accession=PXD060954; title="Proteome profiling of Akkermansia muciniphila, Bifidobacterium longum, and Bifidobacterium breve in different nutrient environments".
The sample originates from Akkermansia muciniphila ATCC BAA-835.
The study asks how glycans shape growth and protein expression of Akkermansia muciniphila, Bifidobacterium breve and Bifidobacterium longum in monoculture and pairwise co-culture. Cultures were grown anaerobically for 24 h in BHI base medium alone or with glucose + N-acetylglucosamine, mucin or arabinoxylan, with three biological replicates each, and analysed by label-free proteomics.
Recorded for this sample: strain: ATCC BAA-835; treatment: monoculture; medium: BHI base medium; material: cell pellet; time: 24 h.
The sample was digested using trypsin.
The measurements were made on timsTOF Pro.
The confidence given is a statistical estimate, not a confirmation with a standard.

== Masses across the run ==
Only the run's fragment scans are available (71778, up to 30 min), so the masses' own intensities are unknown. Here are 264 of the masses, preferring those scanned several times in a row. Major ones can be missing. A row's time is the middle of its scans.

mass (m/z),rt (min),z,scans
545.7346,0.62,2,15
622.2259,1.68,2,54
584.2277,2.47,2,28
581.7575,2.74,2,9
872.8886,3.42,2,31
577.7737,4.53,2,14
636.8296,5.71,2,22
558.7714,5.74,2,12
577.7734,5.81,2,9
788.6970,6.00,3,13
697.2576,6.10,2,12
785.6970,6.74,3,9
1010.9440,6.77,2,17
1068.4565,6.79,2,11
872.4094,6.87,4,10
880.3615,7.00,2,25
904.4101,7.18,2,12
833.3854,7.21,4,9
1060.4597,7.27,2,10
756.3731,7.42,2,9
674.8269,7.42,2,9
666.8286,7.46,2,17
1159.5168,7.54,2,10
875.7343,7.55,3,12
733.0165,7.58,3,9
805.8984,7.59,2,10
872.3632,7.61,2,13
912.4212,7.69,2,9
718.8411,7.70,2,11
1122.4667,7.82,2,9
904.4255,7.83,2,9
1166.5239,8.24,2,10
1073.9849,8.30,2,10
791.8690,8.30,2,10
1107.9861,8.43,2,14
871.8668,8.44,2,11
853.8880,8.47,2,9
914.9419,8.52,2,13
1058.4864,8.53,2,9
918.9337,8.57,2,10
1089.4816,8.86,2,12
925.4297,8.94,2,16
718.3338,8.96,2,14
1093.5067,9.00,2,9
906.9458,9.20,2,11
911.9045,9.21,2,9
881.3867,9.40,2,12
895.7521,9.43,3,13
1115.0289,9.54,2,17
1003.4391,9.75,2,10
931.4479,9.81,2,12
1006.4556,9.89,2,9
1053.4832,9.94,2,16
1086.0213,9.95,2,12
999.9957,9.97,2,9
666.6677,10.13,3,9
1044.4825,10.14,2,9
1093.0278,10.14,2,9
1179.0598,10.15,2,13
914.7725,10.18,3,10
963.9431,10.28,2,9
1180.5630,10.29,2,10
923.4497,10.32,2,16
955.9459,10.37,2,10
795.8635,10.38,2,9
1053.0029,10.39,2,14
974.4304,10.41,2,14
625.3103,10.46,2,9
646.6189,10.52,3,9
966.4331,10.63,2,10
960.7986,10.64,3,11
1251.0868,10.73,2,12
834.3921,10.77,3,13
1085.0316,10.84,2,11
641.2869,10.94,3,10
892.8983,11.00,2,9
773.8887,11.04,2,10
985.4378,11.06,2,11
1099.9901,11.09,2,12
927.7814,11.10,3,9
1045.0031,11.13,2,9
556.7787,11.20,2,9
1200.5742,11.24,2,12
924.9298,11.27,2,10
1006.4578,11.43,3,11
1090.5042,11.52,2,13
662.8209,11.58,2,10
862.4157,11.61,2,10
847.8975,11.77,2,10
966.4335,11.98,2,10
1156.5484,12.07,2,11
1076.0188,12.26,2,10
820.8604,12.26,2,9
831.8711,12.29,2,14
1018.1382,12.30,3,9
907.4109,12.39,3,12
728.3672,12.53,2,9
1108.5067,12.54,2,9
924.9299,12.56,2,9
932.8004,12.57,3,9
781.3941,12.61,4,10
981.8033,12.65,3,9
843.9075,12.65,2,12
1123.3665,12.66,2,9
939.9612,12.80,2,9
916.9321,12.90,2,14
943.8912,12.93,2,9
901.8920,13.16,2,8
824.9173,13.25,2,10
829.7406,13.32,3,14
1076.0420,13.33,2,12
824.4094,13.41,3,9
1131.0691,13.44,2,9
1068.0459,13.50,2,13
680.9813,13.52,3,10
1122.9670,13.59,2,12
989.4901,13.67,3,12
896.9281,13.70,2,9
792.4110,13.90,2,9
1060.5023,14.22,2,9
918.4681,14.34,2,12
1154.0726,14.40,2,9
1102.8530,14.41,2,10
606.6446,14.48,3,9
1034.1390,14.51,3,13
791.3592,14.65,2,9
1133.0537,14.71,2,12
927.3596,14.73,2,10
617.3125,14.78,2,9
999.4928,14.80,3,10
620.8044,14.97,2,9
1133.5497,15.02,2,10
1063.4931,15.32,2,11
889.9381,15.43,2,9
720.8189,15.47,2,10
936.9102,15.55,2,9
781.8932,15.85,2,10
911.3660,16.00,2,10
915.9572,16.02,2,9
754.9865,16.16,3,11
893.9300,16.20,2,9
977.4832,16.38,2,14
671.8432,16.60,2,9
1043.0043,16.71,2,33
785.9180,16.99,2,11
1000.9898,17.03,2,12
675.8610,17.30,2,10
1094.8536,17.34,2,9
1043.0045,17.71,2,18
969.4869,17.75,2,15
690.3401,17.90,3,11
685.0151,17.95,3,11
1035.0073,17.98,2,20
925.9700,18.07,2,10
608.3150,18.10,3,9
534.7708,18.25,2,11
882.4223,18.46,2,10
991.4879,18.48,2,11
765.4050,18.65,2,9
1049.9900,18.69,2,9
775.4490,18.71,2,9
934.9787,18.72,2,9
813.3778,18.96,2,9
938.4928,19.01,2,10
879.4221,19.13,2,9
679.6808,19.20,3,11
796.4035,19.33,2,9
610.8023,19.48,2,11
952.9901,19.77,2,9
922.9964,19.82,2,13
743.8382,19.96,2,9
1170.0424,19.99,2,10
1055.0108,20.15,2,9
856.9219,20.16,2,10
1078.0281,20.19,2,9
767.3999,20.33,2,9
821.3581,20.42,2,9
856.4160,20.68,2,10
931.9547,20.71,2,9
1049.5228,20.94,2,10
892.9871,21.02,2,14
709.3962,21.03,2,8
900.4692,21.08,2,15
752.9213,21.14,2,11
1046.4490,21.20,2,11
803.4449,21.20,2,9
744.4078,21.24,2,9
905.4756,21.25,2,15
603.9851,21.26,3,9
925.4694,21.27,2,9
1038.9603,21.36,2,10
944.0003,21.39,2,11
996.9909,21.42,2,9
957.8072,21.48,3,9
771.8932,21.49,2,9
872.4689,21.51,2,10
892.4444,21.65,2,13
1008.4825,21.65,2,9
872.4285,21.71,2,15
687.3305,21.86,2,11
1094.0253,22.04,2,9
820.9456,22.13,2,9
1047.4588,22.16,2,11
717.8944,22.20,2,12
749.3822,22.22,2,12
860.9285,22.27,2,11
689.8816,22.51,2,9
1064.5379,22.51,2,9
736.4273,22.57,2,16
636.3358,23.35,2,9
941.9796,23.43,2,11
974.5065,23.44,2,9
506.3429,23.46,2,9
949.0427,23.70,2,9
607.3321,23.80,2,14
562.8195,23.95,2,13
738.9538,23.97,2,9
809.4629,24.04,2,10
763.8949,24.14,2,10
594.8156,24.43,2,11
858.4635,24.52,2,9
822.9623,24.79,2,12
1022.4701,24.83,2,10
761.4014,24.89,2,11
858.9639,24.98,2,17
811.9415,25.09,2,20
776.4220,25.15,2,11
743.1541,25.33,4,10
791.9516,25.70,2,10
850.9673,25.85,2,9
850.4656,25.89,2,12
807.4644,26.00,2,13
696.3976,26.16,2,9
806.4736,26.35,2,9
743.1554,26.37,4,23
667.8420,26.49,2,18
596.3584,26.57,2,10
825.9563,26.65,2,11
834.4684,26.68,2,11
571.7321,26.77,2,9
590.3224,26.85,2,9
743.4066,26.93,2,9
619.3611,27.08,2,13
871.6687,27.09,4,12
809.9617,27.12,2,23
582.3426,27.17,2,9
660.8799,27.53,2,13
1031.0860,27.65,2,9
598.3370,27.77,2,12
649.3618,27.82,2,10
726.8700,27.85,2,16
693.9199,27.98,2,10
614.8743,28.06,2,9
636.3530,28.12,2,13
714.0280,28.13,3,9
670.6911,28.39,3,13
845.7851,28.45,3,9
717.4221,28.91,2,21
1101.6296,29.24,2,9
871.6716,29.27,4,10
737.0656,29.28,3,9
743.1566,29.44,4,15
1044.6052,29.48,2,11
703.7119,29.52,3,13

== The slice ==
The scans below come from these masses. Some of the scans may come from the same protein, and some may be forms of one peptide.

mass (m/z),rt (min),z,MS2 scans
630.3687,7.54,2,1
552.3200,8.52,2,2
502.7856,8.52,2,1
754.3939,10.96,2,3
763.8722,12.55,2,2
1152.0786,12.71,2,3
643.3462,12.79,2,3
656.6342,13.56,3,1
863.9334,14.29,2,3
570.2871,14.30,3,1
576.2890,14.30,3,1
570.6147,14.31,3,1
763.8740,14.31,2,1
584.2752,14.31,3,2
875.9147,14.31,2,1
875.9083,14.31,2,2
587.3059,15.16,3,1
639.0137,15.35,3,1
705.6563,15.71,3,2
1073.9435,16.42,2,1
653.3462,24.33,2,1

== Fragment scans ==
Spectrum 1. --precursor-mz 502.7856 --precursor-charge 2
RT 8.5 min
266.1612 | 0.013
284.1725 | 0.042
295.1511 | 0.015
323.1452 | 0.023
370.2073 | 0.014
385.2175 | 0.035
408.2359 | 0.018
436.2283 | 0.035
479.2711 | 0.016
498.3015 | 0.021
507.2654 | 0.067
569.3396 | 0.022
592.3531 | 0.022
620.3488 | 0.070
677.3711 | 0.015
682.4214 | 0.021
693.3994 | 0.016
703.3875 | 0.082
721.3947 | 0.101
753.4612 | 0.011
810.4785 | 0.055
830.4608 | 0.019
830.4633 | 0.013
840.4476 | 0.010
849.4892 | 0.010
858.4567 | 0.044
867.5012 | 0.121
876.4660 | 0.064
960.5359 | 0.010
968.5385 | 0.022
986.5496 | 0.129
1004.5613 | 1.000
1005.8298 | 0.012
Peptide: HGGALALTHK, probability 0.99
Protein: Transcriptional regulator, DeoR family (Amuc_0468, B2UNT6)
Peaks accounted for: 1004.56 precursor | 867.50 y_9 | 721.39 b_8 | 703.39 b_8-H2O | 620.35 b_7 | 507.27 b_6 | 810.48 y_8 | 858.46 b_9 | 284.17 y_2 | 436.23 b_5 | 385.22 y_3 | 323.15 b_4 | 569.34 y_5 | 592.35 a_7 | 682.42 y_6 | 498.30 y_4 | 830.46 a_9 | 408.24 a_5 | 693.40 a_8 | 479.27 a_6 | 295.15 a_4 | 266.16 y_2-H2O | 753.46 y_7 | 849.49 y_9-H2O | 840.45 b_9-H2O

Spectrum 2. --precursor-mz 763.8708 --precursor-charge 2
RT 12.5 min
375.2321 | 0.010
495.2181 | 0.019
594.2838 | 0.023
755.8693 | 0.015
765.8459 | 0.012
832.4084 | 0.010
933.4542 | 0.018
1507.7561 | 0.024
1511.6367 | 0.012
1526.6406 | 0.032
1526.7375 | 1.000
Peptide: HEDIVTQDDVSIR, probability 0.90
Protein: Transcriptional regulator, DeoR family (Amuc_0468, B2UNT6)
Peaks accounted for: 1526.74 precursor | 594.28 b_5 | 495.22 b_4 | 933.45 y_8 | 375.23 y_3 | 832.41 y_7

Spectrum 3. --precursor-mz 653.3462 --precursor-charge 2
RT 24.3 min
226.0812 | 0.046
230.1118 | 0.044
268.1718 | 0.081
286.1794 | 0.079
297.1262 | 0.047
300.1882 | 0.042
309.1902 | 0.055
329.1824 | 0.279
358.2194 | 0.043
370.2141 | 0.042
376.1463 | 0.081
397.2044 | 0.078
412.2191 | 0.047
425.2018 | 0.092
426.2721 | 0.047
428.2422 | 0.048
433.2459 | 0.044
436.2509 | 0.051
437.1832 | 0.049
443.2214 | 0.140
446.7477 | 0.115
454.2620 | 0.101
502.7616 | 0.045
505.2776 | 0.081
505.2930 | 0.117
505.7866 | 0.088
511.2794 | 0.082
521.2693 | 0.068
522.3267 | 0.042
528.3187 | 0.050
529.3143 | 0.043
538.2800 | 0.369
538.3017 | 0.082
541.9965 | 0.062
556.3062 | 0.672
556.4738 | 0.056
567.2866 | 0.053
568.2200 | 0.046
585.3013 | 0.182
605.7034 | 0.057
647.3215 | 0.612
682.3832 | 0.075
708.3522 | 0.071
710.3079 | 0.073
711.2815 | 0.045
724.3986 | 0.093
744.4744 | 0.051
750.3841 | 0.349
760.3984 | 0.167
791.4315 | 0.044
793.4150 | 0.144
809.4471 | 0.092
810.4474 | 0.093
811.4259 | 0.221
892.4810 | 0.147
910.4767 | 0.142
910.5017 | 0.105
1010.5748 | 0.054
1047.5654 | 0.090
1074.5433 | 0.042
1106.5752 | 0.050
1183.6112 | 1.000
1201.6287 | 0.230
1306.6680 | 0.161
Peptide: TVQNIPASVVMF, probability 0.99
Protein: Transcriptional regulator, DeoR family (Amuc_0468, B2UNT6)
Peaks accounted for: 556.31 b_5 | 750.38 y_7 | 329.18 b_3 | 811.43 b_8 | 585.30 int. PASVVM | 892.48 b_9-H2O | 793.42 b_8-H2O | 443.22 b_4 | 910.50 b_9 | 454.26 int. PASVV | 724.40 b_7 | 538.30 b_5-H2O | 297.13 y_2

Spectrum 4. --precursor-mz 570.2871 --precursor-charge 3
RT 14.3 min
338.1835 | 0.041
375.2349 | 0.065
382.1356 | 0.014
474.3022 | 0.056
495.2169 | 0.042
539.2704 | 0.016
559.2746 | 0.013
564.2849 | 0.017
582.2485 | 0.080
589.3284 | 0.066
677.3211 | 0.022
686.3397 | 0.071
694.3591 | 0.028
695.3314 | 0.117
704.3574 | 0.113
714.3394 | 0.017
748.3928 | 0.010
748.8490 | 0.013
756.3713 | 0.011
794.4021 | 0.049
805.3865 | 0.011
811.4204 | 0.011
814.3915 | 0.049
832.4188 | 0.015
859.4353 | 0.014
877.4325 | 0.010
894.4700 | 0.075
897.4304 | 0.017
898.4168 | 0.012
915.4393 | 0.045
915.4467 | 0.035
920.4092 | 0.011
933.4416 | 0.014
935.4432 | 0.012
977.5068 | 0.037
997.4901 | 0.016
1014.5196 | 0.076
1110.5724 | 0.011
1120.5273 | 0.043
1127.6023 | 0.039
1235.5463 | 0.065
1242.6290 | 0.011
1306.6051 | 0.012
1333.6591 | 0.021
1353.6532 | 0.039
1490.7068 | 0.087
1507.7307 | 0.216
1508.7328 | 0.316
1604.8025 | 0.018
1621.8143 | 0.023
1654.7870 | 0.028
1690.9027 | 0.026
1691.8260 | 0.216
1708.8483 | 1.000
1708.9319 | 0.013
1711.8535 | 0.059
Peptide: SLHEDIVT(-18.01)QDDVSIR, probability 0.90
Protein: Transcriptional regulator, DeoR family (Amuc_0468, B2UNT6)
Peaks accounted for: 1708.85 precursor | 1508.73 y_13 | 695.33 b_6 | 704.36 y_6 | 1490.71 y_13-H2O | 582.25 b_5 | 1014.52 y_9 | 686.34 y_12^2+ | 589.33 y_5 | 1235.55 b_11 | 375.23 y_3 | 474.30 y_4 | 794.40 b_7 | 814.39 y_7-H2O | 1120.53 b_10 | 495.22 int. LHED | 338.18 b_3 | 1353.65 y_12-H2O | 1127.60 y_10 | 915.45 y_8 | 1621.81 y_14 | 677.32 b_6-H2O | 1604.80 y_14-NH3 | 564.28 precursor-H2O^3+ | 897.43 y_8-H2O | 997.49 y_9-NH3 | 832.42 y_7 | 859.44 b_8-H2O | 382.14 int. HED | 898.42 y_8-NH3 | 1110.57 y_10-NH3 | 811.42 y_14^2+ | 1242.63 y_11 | 877.43 b_8

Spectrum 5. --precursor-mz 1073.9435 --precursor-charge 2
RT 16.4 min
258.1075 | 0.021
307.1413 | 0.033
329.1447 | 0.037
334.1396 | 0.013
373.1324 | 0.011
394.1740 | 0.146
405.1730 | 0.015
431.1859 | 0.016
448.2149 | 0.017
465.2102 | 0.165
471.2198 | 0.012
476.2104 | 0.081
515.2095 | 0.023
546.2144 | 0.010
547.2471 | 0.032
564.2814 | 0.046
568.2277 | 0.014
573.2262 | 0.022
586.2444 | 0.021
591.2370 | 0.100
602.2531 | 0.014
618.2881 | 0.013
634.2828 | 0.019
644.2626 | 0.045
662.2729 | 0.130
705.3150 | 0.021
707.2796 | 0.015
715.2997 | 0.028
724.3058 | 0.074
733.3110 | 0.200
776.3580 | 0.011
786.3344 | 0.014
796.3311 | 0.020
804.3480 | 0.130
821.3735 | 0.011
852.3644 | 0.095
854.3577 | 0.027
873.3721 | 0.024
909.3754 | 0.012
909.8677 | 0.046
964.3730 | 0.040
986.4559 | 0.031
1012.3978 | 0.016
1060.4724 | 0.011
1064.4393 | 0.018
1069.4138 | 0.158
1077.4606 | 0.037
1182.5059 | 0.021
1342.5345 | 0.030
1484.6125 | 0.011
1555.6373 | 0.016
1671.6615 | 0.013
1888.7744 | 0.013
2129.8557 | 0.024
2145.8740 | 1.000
Peptide: no confident match
A peptide near this m/z would explain some peaks: ADAAFDAAAC(+57.02)IGC(+57.02)GAC(+57.02)VASC(+57.02)K, charge 2, m/z 1073.44; its peaks: 258.11 b_3 | 307.14 y_2 | 329.14 b_4 | 394.17 y_3 | 465.21 y_4 | 476.21 b_5 | 564.28 y_5 | 591.24 b_6 | 733.31 b_8 | 804.35 b_9 | 852.36 y_8 | 1012.40 y_9 | 1077.46 b_11 | 1182.51 y_11 | 1342.53 y_12 | 1484.61 y_14 | 1888.77 y_18

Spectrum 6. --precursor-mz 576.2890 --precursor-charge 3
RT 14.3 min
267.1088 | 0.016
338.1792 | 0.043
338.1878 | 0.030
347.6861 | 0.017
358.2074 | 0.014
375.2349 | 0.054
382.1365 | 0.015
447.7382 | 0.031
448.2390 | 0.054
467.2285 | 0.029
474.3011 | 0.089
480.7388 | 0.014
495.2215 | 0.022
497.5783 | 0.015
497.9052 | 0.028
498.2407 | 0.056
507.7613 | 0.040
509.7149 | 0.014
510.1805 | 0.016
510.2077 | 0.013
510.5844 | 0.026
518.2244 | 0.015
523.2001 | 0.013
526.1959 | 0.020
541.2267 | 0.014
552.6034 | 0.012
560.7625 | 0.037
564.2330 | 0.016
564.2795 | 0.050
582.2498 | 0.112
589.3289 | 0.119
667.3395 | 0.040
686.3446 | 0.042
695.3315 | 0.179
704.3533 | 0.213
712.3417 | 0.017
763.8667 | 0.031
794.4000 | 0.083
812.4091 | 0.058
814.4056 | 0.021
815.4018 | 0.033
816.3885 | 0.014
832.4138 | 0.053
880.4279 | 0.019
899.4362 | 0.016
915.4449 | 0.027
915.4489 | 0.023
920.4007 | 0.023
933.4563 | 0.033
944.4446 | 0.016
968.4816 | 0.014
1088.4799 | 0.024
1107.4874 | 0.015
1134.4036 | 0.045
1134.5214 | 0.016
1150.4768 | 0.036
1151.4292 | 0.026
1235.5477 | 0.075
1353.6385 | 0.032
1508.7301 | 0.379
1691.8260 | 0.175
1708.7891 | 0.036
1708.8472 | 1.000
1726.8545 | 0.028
Relative to scan 4, the neutral mass is about 18.01 Da heavier. Recurring here: that scan's b_5, b_6, b_7, y_3, y_4, y_5, y_6 and y_7. Moved by the same mass: scan 4's y_8 to 933.46.
Peptide: SLHEDIVTQDDVSIR, probability 0.99
Protein: Transcriptional regulator, DeoR family (Amuc_0468, B2UNT6)
Peaks accounted for: 1508.73 y_13-H2O | 704.35 y_6 | 695.33 b_6 | 589.33 y_5 | 582.25 b_5 | 474.30 y_4 | 794.40 b_7 | 1235.55 b_11-H2O | 375.23 y_3 | 832.41 y_7 | 338.18 b_3 | 686.34 y_6-H2O | 507.76 y_9-H2O^2+ | 667.34 a_6 | 560.76 b_10-H2O^2+ | 933.46 y_8 | 763.87 y_13^2+ | 467.23 b_4 | 1726.85 precursor | 915.45 y_8-H2O | 814.41 y_7-H2O | 267.11 int. HE | 564.23 b_5-H2O | 382.14 int. HED | 358.21 y_3-NH3

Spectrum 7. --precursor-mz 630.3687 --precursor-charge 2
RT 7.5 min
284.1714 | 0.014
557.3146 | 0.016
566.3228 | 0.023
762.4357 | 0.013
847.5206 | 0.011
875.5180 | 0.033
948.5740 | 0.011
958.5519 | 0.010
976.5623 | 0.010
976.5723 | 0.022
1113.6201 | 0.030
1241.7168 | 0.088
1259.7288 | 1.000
Relative to scan 1, the neutral mass is about 255.17 Da heavier. Shared peaks include that scan's y_2. Moved by the same mass: that scan's b_6 to 762.44 (b_8 here), b_7 to 875.52 (b_9 here), b_8 to 976.57 (b_10 here), b_9 to 1113.62 (b_11 here).
Peptide: RVHGGALALTHK, probability 0.90
Protein: Transcriptional regulator, DeoR family (Amuc_0468, B2UNT6)
Peaks accounted for: 1259.73 precursor | 875.52 b_9 | 1113.62 b_11 | 976.57 b_10 | 557.31 b_11^2+ | 284.17 y_2 | 762.44 b_8 | 847.52 a_9 | 948.57 a_10 | 958.55 b_10-H2O

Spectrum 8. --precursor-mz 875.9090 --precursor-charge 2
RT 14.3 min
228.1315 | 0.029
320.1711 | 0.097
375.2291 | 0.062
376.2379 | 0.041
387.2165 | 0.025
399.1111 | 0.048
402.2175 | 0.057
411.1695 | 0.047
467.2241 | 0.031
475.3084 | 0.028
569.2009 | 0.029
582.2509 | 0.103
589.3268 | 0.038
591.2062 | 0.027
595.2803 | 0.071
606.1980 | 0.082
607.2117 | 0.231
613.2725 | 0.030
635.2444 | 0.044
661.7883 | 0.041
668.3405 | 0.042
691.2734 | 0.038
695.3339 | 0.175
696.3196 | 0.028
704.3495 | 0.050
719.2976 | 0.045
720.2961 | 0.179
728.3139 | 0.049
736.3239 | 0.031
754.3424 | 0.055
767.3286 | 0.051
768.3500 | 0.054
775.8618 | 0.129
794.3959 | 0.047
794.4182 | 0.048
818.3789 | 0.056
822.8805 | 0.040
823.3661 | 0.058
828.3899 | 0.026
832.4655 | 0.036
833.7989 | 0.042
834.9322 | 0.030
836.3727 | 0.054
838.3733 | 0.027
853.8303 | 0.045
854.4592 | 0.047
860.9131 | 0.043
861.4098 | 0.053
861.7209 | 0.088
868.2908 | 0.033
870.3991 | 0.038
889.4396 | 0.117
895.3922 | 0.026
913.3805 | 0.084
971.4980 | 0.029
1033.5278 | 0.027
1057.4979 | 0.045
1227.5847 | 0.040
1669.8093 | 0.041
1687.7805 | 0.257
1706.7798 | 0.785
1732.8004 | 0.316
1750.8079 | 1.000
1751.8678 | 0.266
Peptide: SLHEDIVTQDDVSIR, carrying an aluminium ion in place of three protons (+23.958 Da) at an undetermined site, probability 0.40
Protein: Transcriptional regulator, DeoR family (Amuc_0468, B2UNT6), if the peptide is right
Peaks accounted for: 1750.81 precursor | 695.33 b_6 | 775.86 y_13^2+ | 582.25 b_5 | 320.17 b_3-H2O | 375.23 y_3 | 767.33 y_13-NH3^2+ | 728.31 y_6 | 794.40 b_7 | 589.33 y_5 | 467.22 b_4 | 838.37 y_7-H2O

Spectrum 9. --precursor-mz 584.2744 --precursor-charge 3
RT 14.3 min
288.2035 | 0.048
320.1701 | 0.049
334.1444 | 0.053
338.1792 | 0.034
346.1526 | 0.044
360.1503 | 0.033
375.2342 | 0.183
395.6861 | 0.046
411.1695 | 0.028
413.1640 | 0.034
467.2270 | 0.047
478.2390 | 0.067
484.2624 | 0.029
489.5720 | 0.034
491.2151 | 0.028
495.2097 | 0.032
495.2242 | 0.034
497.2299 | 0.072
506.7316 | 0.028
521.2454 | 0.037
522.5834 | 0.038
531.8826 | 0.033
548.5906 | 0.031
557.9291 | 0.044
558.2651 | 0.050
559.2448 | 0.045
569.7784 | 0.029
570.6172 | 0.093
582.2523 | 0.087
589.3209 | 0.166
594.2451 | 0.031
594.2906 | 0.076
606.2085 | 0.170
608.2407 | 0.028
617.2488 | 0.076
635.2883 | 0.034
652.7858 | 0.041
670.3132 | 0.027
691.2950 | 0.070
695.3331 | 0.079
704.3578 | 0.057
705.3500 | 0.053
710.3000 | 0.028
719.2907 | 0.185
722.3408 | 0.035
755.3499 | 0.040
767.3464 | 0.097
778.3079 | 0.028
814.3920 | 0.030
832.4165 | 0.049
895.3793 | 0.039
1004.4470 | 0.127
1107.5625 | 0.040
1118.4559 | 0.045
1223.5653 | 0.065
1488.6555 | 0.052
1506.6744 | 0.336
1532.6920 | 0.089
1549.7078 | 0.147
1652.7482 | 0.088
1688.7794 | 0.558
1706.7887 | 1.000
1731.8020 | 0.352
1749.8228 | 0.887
Compared with scan 6, this peptide measures about 23.96 Da heavier. Shared peaks include that scan's b_3, b_4, y_3, y_5, y_6 and y_7. Moved by the same mass: that scan's b_5 to 606.21, b_6 to 719.29.
Peptide: SLHEDIVTQDDVSIR + an aluminium ion in place of three protons (+23.958 Da) (site open), probability 0.90
Protein: Transcriptional regulator, DeoR family (Amuc_0468, B2UNT6)
Peaks accounted for: 719.29 b_6 | 375.23 y_3 | 606.21 b_5 | 589.32 y_5 | 767.35 y_13-NH3^2+ | 1532.69 y_13-H2O | 691.30 a_6 | 704.36 y_6 | 832.42 y_7 | 320.17 b_3-H2O | 288.20 y_2 | 467.23 b_4 | 338.18 b_3 | 360.15 b_6^2+ | 814.39 y_7-H2O

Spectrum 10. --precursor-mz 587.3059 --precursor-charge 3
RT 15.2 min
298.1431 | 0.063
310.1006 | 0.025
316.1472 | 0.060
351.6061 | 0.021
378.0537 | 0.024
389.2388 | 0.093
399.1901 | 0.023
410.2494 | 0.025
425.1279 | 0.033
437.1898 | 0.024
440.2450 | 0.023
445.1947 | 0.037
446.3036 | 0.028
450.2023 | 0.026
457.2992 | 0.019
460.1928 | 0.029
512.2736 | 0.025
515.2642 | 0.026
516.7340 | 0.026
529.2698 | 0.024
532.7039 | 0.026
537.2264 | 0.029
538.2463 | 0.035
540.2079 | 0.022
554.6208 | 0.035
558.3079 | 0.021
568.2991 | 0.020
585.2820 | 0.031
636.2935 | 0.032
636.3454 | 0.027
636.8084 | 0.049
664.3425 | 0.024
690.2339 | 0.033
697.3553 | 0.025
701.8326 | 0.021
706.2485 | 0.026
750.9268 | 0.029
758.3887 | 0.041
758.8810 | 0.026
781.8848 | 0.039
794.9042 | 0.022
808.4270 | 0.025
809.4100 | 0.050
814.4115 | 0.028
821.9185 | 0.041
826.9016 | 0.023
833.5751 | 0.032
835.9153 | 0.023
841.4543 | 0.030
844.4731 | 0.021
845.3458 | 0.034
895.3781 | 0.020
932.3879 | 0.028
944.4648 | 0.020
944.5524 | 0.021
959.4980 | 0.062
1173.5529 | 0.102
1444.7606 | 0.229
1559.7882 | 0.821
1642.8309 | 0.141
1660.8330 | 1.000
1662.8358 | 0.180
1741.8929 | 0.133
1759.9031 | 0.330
Peptide: VTDETVRN(+0.98)DLINLEK, probability 0.80; or VTDETVRNDLIN(+0.98)LEK, probability 0.15
Positional isomers that this scan does not fully resolve.
Protein: Transcriptional regulator, DeoR family (Amuc_0468, B2UNT6)
Peaks accounted for, taking the likeliest candidate: 1660.83 y_14 | 1559.79 y_13 | 1759.90 precursor | 1444.76 y_12 | 1642.83 y_14-H2O | 389.24 y_3 | 298.14 b_3-H2O | 959.50 y_8 | 316.15 b_3 | 821.92 y_14-H2O^2+ | 445.19 b_4 | 450.20 b_8-NH3^2+ | 558.31 y_9^2+ | 844.47 y_7

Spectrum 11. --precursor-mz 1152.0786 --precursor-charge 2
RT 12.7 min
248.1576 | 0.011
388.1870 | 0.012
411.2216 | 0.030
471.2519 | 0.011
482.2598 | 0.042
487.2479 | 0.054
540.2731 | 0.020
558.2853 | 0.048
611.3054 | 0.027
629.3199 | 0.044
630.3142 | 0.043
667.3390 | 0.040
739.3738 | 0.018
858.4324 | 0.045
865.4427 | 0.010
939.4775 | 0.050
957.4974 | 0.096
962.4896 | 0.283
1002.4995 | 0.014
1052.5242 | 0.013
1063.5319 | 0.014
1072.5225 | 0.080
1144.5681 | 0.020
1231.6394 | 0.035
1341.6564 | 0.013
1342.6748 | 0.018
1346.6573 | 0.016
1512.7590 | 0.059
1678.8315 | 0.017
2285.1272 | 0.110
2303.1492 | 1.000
Peptide: unassigned

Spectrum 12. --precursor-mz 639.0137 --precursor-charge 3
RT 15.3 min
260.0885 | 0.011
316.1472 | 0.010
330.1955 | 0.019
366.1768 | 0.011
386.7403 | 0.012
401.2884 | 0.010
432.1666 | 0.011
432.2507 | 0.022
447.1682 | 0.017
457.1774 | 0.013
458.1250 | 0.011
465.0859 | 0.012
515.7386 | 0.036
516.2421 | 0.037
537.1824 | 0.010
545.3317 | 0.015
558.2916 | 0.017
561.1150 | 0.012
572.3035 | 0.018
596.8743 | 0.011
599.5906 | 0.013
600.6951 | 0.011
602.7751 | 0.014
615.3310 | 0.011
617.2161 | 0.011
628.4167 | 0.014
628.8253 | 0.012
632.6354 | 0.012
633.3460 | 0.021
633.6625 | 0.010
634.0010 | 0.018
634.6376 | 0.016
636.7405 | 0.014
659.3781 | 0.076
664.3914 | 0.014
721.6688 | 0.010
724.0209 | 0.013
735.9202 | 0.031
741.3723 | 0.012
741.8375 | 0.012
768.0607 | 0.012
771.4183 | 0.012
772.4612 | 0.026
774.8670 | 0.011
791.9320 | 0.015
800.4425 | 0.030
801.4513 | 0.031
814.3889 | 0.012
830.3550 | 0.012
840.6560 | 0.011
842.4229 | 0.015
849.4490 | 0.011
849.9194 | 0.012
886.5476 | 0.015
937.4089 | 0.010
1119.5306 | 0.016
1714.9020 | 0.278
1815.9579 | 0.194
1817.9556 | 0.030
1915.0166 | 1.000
Peptide: VTDETVRNDLINLEKR, probability 0.99
Protein: Transcriptional regulator, DeoR family (Amuc_0468, B2UNT6)
Peaks accounted for: 1915.02 precursor | 1714.90 y_14 | 1815.96 y_15 | 659.38 y_5 | 516.24 b_9^2+ isotope | 515.74 b_9^2+ | 735.92 y_12^2+ | 800.44 y_13^2+ | 772.46 y_6 | 432.25 y_3 | 633.35 precursor-NH3^3+ | 330.20 y_5^2+ | 572.30 y_14^3+ | 447.17 int. TDET | 545.33 y_4 | 791.93 y_13-NH3^2+ | 386.74 y_6^2+ | 628.83 b_11^2+ | 849.45 y_14-NH3^2+ | 316.15 b_3

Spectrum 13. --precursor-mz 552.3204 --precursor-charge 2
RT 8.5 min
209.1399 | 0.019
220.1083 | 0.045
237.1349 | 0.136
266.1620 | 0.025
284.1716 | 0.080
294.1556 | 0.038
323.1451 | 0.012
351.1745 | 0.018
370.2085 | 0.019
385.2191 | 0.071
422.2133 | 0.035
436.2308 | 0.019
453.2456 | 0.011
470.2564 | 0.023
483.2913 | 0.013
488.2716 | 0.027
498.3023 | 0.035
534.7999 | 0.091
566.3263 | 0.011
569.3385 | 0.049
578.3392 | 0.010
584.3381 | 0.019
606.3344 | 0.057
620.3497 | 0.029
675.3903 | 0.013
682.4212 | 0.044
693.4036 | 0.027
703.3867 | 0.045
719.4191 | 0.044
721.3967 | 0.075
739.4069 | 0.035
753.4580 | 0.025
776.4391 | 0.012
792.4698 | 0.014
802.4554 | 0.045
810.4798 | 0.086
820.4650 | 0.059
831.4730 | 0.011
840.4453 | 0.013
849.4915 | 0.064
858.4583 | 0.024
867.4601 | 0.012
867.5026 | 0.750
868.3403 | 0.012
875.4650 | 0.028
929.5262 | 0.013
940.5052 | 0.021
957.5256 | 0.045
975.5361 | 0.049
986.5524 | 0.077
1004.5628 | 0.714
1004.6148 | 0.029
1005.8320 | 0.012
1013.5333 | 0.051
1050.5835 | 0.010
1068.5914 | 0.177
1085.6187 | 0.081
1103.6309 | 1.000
Against scan 1, this peptide measures about 99.07 Da heavier. Recurring here: scan 1's y_2, y_3, y_4, y_5, y_6, y_7, y_8 and y_9. Moved by the same mass: scan 1's b_4 to 422.21 (b_5 here), b_6 to 606.33 (b_7 here), b_7 to 719.42 (b_8 here), b_8 to 820.47 (b_9 here), b_9 to 957.53 (b_10 here).
Peptide: VHGGALALTHK, probability 0.99
Protein: Transcriptional regulator, DeoR family (Amuc_0468, B2UNT6)
Peaks accounted for: 1103.63 precursor | 867.50 y_9 | 1004.56 y_10 | 237.13 b_2 | 810.48 y_8 | 284.17 y_2 | 986.55 y_10-H2O | 385.22 y_3 | 849.49 y_9-H2O | 820.47 b_9 | 606.33 b_7 | 569.34 y_5 | 957.53 b_10 | 802.46 b_9-H2O | 719.42 b_8 | 682.42 y_6 | 294.16 b_3 | 498.30 y_4 | 422.21 b_5 | 266.16 a_3 | 753.46 y_7 | 470.26 b_10-H2O^2+ | 209.14 a_2 | 351.17 b_4 | 792.47 y_8-H2O | 929.53 a_10 | 323.15 int. HGGA | 578.34 a_7

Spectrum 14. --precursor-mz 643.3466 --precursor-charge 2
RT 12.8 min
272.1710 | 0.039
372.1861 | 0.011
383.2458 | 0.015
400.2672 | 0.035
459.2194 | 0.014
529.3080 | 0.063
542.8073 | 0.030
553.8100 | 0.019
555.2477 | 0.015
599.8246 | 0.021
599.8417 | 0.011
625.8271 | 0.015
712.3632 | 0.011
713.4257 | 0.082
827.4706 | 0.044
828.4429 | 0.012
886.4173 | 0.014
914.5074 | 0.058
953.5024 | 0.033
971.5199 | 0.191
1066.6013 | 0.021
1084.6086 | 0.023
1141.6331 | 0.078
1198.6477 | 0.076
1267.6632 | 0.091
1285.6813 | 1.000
Peptide: SGGYRLSRHPR, probability 0.90
Protein: HTH-type transcriptional regulator CymR (cymR, A0A6N2SM24)
Peaks accounted for: 1285.68 precursor | 1141.63 y_9 | 1198.65 y_10 | 272.17 y_2 | 542.81 y_8^2+ | 1084.61 y_8 | 599.82 y_10^2+ | 1066.60 y_8-H2O

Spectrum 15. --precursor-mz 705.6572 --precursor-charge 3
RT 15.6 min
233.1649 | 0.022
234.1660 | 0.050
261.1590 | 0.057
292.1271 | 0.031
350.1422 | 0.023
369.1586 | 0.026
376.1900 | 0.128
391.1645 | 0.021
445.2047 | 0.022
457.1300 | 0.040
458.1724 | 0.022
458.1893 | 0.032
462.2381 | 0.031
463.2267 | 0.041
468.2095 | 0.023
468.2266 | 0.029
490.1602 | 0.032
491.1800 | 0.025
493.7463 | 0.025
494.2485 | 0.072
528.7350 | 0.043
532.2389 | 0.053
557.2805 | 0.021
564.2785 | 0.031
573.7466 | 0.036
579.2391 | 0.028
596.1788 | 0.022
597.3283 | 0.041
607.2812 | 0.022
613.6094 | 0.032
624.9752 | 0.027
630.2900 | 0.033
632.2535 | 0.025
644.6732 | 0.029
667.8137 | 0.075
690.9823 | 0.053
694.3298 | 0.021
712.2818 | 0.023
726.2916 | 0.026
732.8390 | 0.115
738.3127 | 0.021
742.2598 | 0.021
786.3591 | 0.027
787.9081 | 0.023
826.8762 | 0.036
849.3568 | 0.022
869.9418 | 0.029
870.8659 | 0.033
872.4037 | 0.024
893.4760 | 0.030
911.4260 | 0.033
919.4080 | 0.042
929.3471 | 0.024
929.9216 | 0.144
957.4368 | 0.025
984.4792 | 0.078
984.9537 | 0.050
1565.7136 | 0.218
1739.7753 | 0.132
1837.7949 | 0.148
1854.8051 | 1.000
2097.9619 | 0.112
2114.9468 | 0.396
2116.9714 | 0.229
Peptide: FIDSSTMGYQIC(+57.02)NHINSK, probability 0.90
Protein: Transcriptional regulator, DeoR family (Amuc_0468, B2UNT6)
Peaks accounted for: 1854.81 y_16 | 2114.95 precursor | 1565.71 y_13 | 1837.79 y_16-NH3 | 1739.78 y_15 | 376.19 b_3 | 732.84 y_12^2+ | 261.16 b_2 | 532.24 b_5-H2O | 826.88 y_14^2+ | 630.29 y_10-NH3^2+ | 292.13 int. YQ | 872.40 y_7 | 233.16 a_2 | 445.20 b_4-H2O | 557.28 y_9^2+

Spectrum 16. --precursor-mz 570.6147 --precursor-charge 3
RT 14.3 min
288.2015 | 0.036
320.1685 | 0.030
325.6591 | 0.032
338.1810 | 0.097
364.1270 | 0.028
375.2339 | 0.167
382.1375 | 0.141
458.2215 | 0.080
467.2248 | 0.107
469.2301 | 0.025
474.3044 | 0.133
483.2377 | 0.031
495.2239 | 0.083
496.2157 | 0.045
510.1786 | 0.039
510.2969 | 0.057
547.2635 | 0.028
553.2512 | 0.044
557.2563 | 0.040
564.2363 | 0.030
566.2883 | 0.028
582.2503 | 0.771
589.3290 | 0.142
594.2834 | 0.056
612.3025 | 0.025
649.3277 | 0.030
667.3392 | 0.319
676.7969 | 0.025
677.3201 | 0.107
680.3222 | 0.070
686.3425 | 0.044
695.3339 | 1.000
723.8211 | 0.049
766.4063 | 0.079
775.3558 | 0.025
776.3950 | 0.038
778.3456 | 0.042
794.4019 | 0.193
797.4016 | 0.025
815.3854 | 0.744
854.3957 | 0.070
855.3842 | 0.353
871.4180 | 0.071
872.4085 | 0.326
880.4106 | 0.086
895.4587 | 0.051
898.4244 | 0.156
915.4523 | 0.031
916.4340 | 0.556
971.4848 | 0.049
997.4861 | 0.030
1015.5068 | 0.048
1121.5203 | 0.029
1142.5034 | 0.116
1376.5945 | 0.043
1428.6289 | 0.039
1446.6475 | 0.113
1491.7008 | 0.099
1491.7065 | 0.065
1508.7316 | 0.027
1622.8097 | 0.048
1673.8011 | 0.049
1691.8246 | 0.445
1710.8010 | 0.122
Compared with scan 6, the neutral mass is about 17.02 Da lighter. Shared peaks include that scan's b_3, b_4, b_5, b_6, b_7, y_3, y_4 and y_5. Moved by the same mass: scan 6's y_7 to 815.39, y_8 to 916.43.
Peptide: SLHEDIVTQ(-17.03)DDVSIR, probability 0.75
Protein: Transcriptional regulator, DeoR family (Amuc_0468, B2UNT6), if the peptide is right
Peaks accounted for: 695.33 b_6 | 582.25 b_5 | 815.39 y_7 | 916.43 y_8 | 667.34 a_6 | 794.40 b_7 | 375.23 y_3 | 898.42 y_8-H2O | 589.33 y_5 | 382.14 int. HED | 474.30 y_4 | 467.22 b_4 | 677.32 b_6-H2O | 338.18 b_3 | 495.22 b_9-NH3^2+ | 458.22 y_12^3+ | 766.41 a_7 | 1491.71 y_13-H2O | 895.46 b_8 | 1015.51 y_9 | 1622.81 y_14 | 686.34 y_6-H2O | 776.40 b_7-H2O | 288.20 y_2 | 320.17 b_3-H2O | 564.24 b_5-H2O | 997.49 y_9-H2O | 1121.52 b_10 | 364.13 int. HED-H2O

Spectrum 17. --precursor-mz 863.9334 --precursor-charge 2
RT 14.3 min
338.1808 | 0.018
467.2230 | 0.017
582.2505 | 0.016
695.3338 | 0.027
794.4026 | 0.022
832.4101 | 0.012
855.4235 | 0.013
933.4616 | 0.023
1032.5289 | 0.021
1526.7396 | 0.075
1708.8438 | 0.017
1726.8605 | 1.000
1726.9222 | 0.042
Same neutral mass as scan 6, in a different charge state and at about the same time. Shared peaks include scan 6's b_3, b_4, b_5, b_6, b_7, y_7 and y_8.
Peptide: SLHEDIVTQDDVSIR, probability 0.99
Protein: Transcriptional regulator, DeoR family (Amuc_0468, B2UNT6)
Peaks accounted for: 1726.86 precursor | 1526.74 y_13 | 695.33 b_6 | 933.46 y_8 | 794.40 b_7 | 1032.53 y_9 | 338.18 b_3 | 467.22 b_4 | 582.25 b_5 | 855.42 precursor-NH3^2+ | 832.41 y_7

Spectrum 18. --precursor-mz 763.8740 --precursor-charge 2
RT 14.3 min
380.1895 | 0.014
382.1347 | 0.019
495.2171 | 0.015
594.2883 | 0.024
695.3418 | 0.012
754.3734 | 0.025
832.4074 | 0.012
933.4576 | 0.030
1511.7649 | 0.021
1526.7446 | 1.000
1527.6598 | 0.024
The same precursor as scan 2, but 2 min later. Shared peaks include that scan's b_4, b_5, y_7 and y_8.
Peptide: HEDIVTQDDVSIR, probability 0.90
Protein: Transcriptional regulator, DeoR family (Amuc_0468, B2UNT6)
Peaks accounted for: 1526.74 precursor | 933.46 y_8 | 594.29 b_5 | 382.13 b_3 | 495.22 b_4 | 695.34 b_6 | 832.41 y_7

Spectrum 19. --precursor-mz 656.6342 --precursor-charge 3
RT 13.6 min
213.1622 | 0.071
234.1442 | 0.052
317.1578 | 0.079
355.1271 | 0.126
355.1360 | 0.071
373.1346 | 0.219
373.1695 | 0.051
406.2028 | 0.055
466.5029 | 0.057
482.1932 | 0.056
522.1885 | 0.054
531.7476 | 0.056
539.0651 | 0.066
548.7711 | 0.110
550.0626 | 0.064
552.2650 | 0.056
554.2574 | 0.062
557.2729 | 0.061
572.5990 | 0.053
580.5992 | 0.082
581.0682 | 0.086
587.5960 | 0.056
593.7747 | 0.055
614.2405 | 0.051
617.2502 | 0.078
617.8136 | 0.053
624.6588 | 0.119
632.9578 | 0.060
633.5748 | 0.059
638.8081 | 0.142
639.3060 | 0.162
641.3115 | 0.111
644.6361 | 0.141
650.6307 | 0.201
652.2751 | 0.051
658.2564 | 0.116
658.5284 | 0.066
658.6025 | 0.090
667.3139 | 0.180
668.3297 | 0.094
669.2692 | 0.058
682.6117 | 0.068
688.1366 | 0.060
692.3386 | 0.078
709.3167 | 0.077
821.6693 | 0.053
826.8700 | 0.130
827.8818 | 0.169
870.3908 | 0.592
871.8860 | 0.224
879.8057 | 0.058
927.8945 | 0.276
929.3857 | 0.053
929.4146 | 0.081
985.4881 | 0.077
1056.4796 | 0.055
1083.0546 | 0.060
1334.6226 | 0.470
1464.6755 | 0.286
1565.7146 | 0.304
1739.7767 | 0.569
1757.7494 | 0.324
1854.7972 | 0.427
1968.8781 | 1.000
Relative to scan 15, the neutral mass is about 147.07 Da lighter. Shared peaks include that scan's y_9^2+, y_13, y_14^2+, y_15 and y_16.
Peptide: IDSSTMGYQIC(+57.02)NHINSK, probability 0.99
Protein: Transcriptional regulator, DeoR family (Amuc_0468, B2UNT6)
Peaks accounted for: 870.39 y_15^2+ | 1739.78 y_15 | 1854.80 y_16 | 1565.71 y_13 | 1464.68 y_12 | 927.89 y_16^2+ | 650.63 precursor-H2O^3+ | 667.31 y_11^2+ | 639.31 y_10^2+ isotope | 638.81 y_10^2+ | 826.87 y_14^2+ | 548.77 y_9-NH3^2+ | 580.60 y_15^3+ | 617.25 b_6-H2O | 985.49 y_8 | 557.27 y_9^2+ | 234.14 y_2

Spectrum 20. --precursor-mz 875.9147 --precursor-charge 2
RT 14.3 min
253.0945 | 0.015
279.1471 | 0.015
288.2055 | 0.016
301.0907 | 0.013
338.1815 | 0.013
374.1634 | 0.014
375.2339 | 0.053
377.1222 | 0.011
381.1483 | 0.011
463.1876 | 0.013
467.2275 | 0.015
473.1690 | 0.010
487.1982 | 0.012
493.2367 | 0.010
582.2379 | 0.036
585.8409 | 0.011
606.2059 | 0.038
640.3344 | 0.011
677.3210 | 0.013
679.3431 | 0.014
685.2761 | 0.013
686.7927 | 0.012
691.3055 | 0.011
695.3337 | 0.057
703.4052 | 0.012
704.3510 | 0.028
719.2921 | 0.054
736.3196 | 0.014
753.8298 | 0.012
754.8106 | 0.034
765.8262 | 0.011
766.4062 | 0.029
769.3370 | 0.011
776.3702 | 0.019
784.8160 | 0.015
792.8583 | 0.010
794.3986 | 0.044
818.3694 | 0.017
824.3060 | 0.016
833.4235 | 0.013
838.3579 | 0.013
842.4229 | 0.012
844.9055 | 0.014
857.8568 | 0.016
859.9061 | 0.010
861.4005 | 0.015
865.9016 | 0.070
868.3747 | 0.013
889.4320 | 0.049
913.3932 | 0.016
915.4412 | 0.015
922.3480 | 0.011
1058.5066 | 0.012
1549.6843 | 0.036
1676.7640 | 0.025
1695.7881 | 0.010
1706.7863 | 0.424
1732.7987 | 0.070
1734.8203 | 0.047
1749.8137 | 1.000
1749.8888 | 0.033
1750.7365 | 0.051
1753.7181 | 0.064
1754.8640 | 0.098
Peptide: not identified

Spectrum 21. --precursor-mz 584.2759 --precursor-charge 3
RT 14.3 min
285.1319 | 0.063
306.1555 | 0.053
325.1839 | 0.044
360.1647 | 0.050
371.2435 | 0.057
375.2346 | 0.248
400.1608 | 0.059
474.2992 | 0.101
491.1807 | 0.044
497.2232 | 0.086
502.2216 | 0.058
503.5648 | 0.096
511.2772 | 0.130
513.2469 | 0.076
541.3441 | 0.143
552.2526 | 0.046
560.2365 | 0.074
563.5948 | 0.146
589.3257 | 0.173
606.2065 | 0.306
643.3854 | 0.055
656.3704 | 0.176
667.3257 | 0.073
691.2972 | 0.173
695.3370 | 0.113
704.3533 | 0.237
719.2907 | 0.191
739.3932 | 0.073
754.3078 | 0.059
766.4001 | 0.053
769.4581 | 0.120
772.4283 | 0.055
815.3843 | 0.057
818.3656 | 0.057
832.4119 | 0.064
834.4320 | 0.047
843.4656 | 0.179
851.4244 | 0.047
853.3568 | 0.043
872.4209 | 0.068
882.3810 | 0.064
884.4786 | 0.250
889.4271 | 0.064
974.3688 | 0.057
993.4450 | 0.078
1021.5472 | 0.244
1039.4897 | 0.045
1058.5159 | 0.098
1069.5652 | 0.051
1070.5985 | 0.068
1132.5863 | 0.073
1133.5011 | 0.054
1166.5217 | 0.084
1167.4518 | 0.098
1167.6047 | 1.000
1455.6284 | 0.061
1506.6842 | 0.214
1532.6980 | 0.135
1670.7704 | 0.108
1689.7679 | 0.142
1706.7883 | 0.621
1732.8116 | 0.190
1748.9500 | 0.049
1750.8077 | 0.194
The same precursor as scan 9 and at about the same time. A modification may sit on another residue here, which would move the fragments between the two sites. Recurring here: scan 9's b_5, b_6, y_3, y_5, y_6 and y_7.
Peptide: SLHEDIVTQDDVSIR with an aluminium ion in place of three protons (+23.958 Da) (unlocalised), probability 0.90
Protein: Transcriptional regulator, DeoR family (Amuc_0468, B2UNT6)
Peaks accounted for: 606.21 b_5 | 375.23 y_3 | 704.35 y_6 | 1750.81 precursor | 719.29 b_6 | 691.30 a_6 | 589.33 y_5 | 1532.70 y_13-H2O | 474.30 y_4 | 832.41 y_7 | 815.38 y_7-NH3 | 818.37 b_7 | 491.18 b_4

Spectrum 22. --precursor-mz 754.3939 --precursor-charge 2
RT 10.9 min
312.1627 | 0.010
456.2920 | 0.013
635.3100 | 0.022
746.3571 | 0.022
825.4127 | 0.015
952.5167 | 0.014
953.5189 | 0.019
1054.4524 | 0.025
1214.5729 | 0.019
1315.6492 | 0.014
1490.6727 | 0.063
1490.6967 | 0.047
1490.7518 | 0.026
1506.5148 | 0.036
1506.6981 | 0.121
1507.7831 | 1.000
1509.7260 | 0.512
Peptide: no peptide assigned

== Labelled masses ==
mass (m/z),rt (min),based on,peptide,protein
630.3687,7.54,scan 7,RVHGGALALTHK,"Transcriptional regulator, DeoR family (B2UNT6)"
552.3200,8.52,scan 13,VHGGALALTHK,"Transcriptional regulator, DeoR family (B2UNT6)"
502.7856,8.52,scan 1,HGGALALTHK,"Transcriptional regulator, DeoR family (B2UNT6)"
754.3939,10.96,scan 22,unlabelled,-
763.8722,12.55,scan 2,HEDIVTQDDVSIR,"Transcriptional regulator, DeoR family (B2UNT6)"
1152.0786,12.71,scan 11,unlabelled,-
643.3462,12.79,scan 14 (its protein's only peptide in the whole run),SGGYRLSRHPR,cymR (rests on one peptide)
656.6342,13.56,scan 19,IDSSTMGYQIC(+57.02)NHINSK,"Transcriptional regulator, DeoR family (B2UNT6)"
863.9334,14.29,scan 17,SLHEDIVTQDDVSIR,"Transcriptional regulator, DeoR family (B2UNT6)"
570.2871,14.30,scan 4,SLHEDIVT(-18.01)QDDVSIR,"Transcriptional regulator, DeoR family (B2UNT6)"
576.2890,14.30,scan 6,SLHEDIVTQDDVSIR,"Transcriptional regulator, DeoR family (B2UNT6)"
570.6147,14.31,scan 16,SLHEDIVTQ(-17.03)DDVSIR (uncertain),"Transcriptional regulator, DeoR family (B2UNT6), if the peptide is right"
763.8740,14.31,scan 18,HEDIVTQDDVSIR,"Transcriptional regulator, DeoR family (B2UNT6)"
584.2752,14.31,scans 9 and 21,SLHEDIVTQDDVSIR with an aluminium ion in place of three protons (+23.958 Da) (unlocalised),"Transcriptional regulator, DeoR family (B2UNT6)"
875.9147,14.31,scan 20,unlabelled,-
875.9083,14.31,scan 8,"SLHEDIVTQDDVSIR plus an aluminium ion in place of three protons (+23.958 Da), site not determined (only a guess)","Transcriptional regulator, DeoR family (B2UNT6), if the peptide is right"
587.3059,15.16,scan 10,VTDETVRN(+0.98)DLINLEK (site uncertain),"Transcriptional regulator, DeoR family (B2UNT6)"
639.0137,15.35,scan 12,VTDETVRNDLINLEKR,"Transcriptional regulator, DeoR family (B2UNT6)"
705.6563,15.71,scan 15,FIDSSTMGYQIC(+57.02)NHINSK,"Transcriptional regulator, DeoR family (B2UNT6)"
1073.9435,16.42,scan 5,unlabelled,-
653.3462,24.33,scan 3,TVQNIPASVVMF,"Transcriptional regulator, DeoR family (B2UNT6)"

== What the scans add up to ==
- Scans 1, 2, 3, 4, 6, 7, 9, 10, 12, 13, 15, 17, 18, 19 and 21: 10 peptides of Transcriptional regulator, DeoR family (Amuc_0468, B2UNT6). These scans cover residues 32-47, 52-78 and 83-111 of its 249 residues. Scans 8 and 16 may belong here too.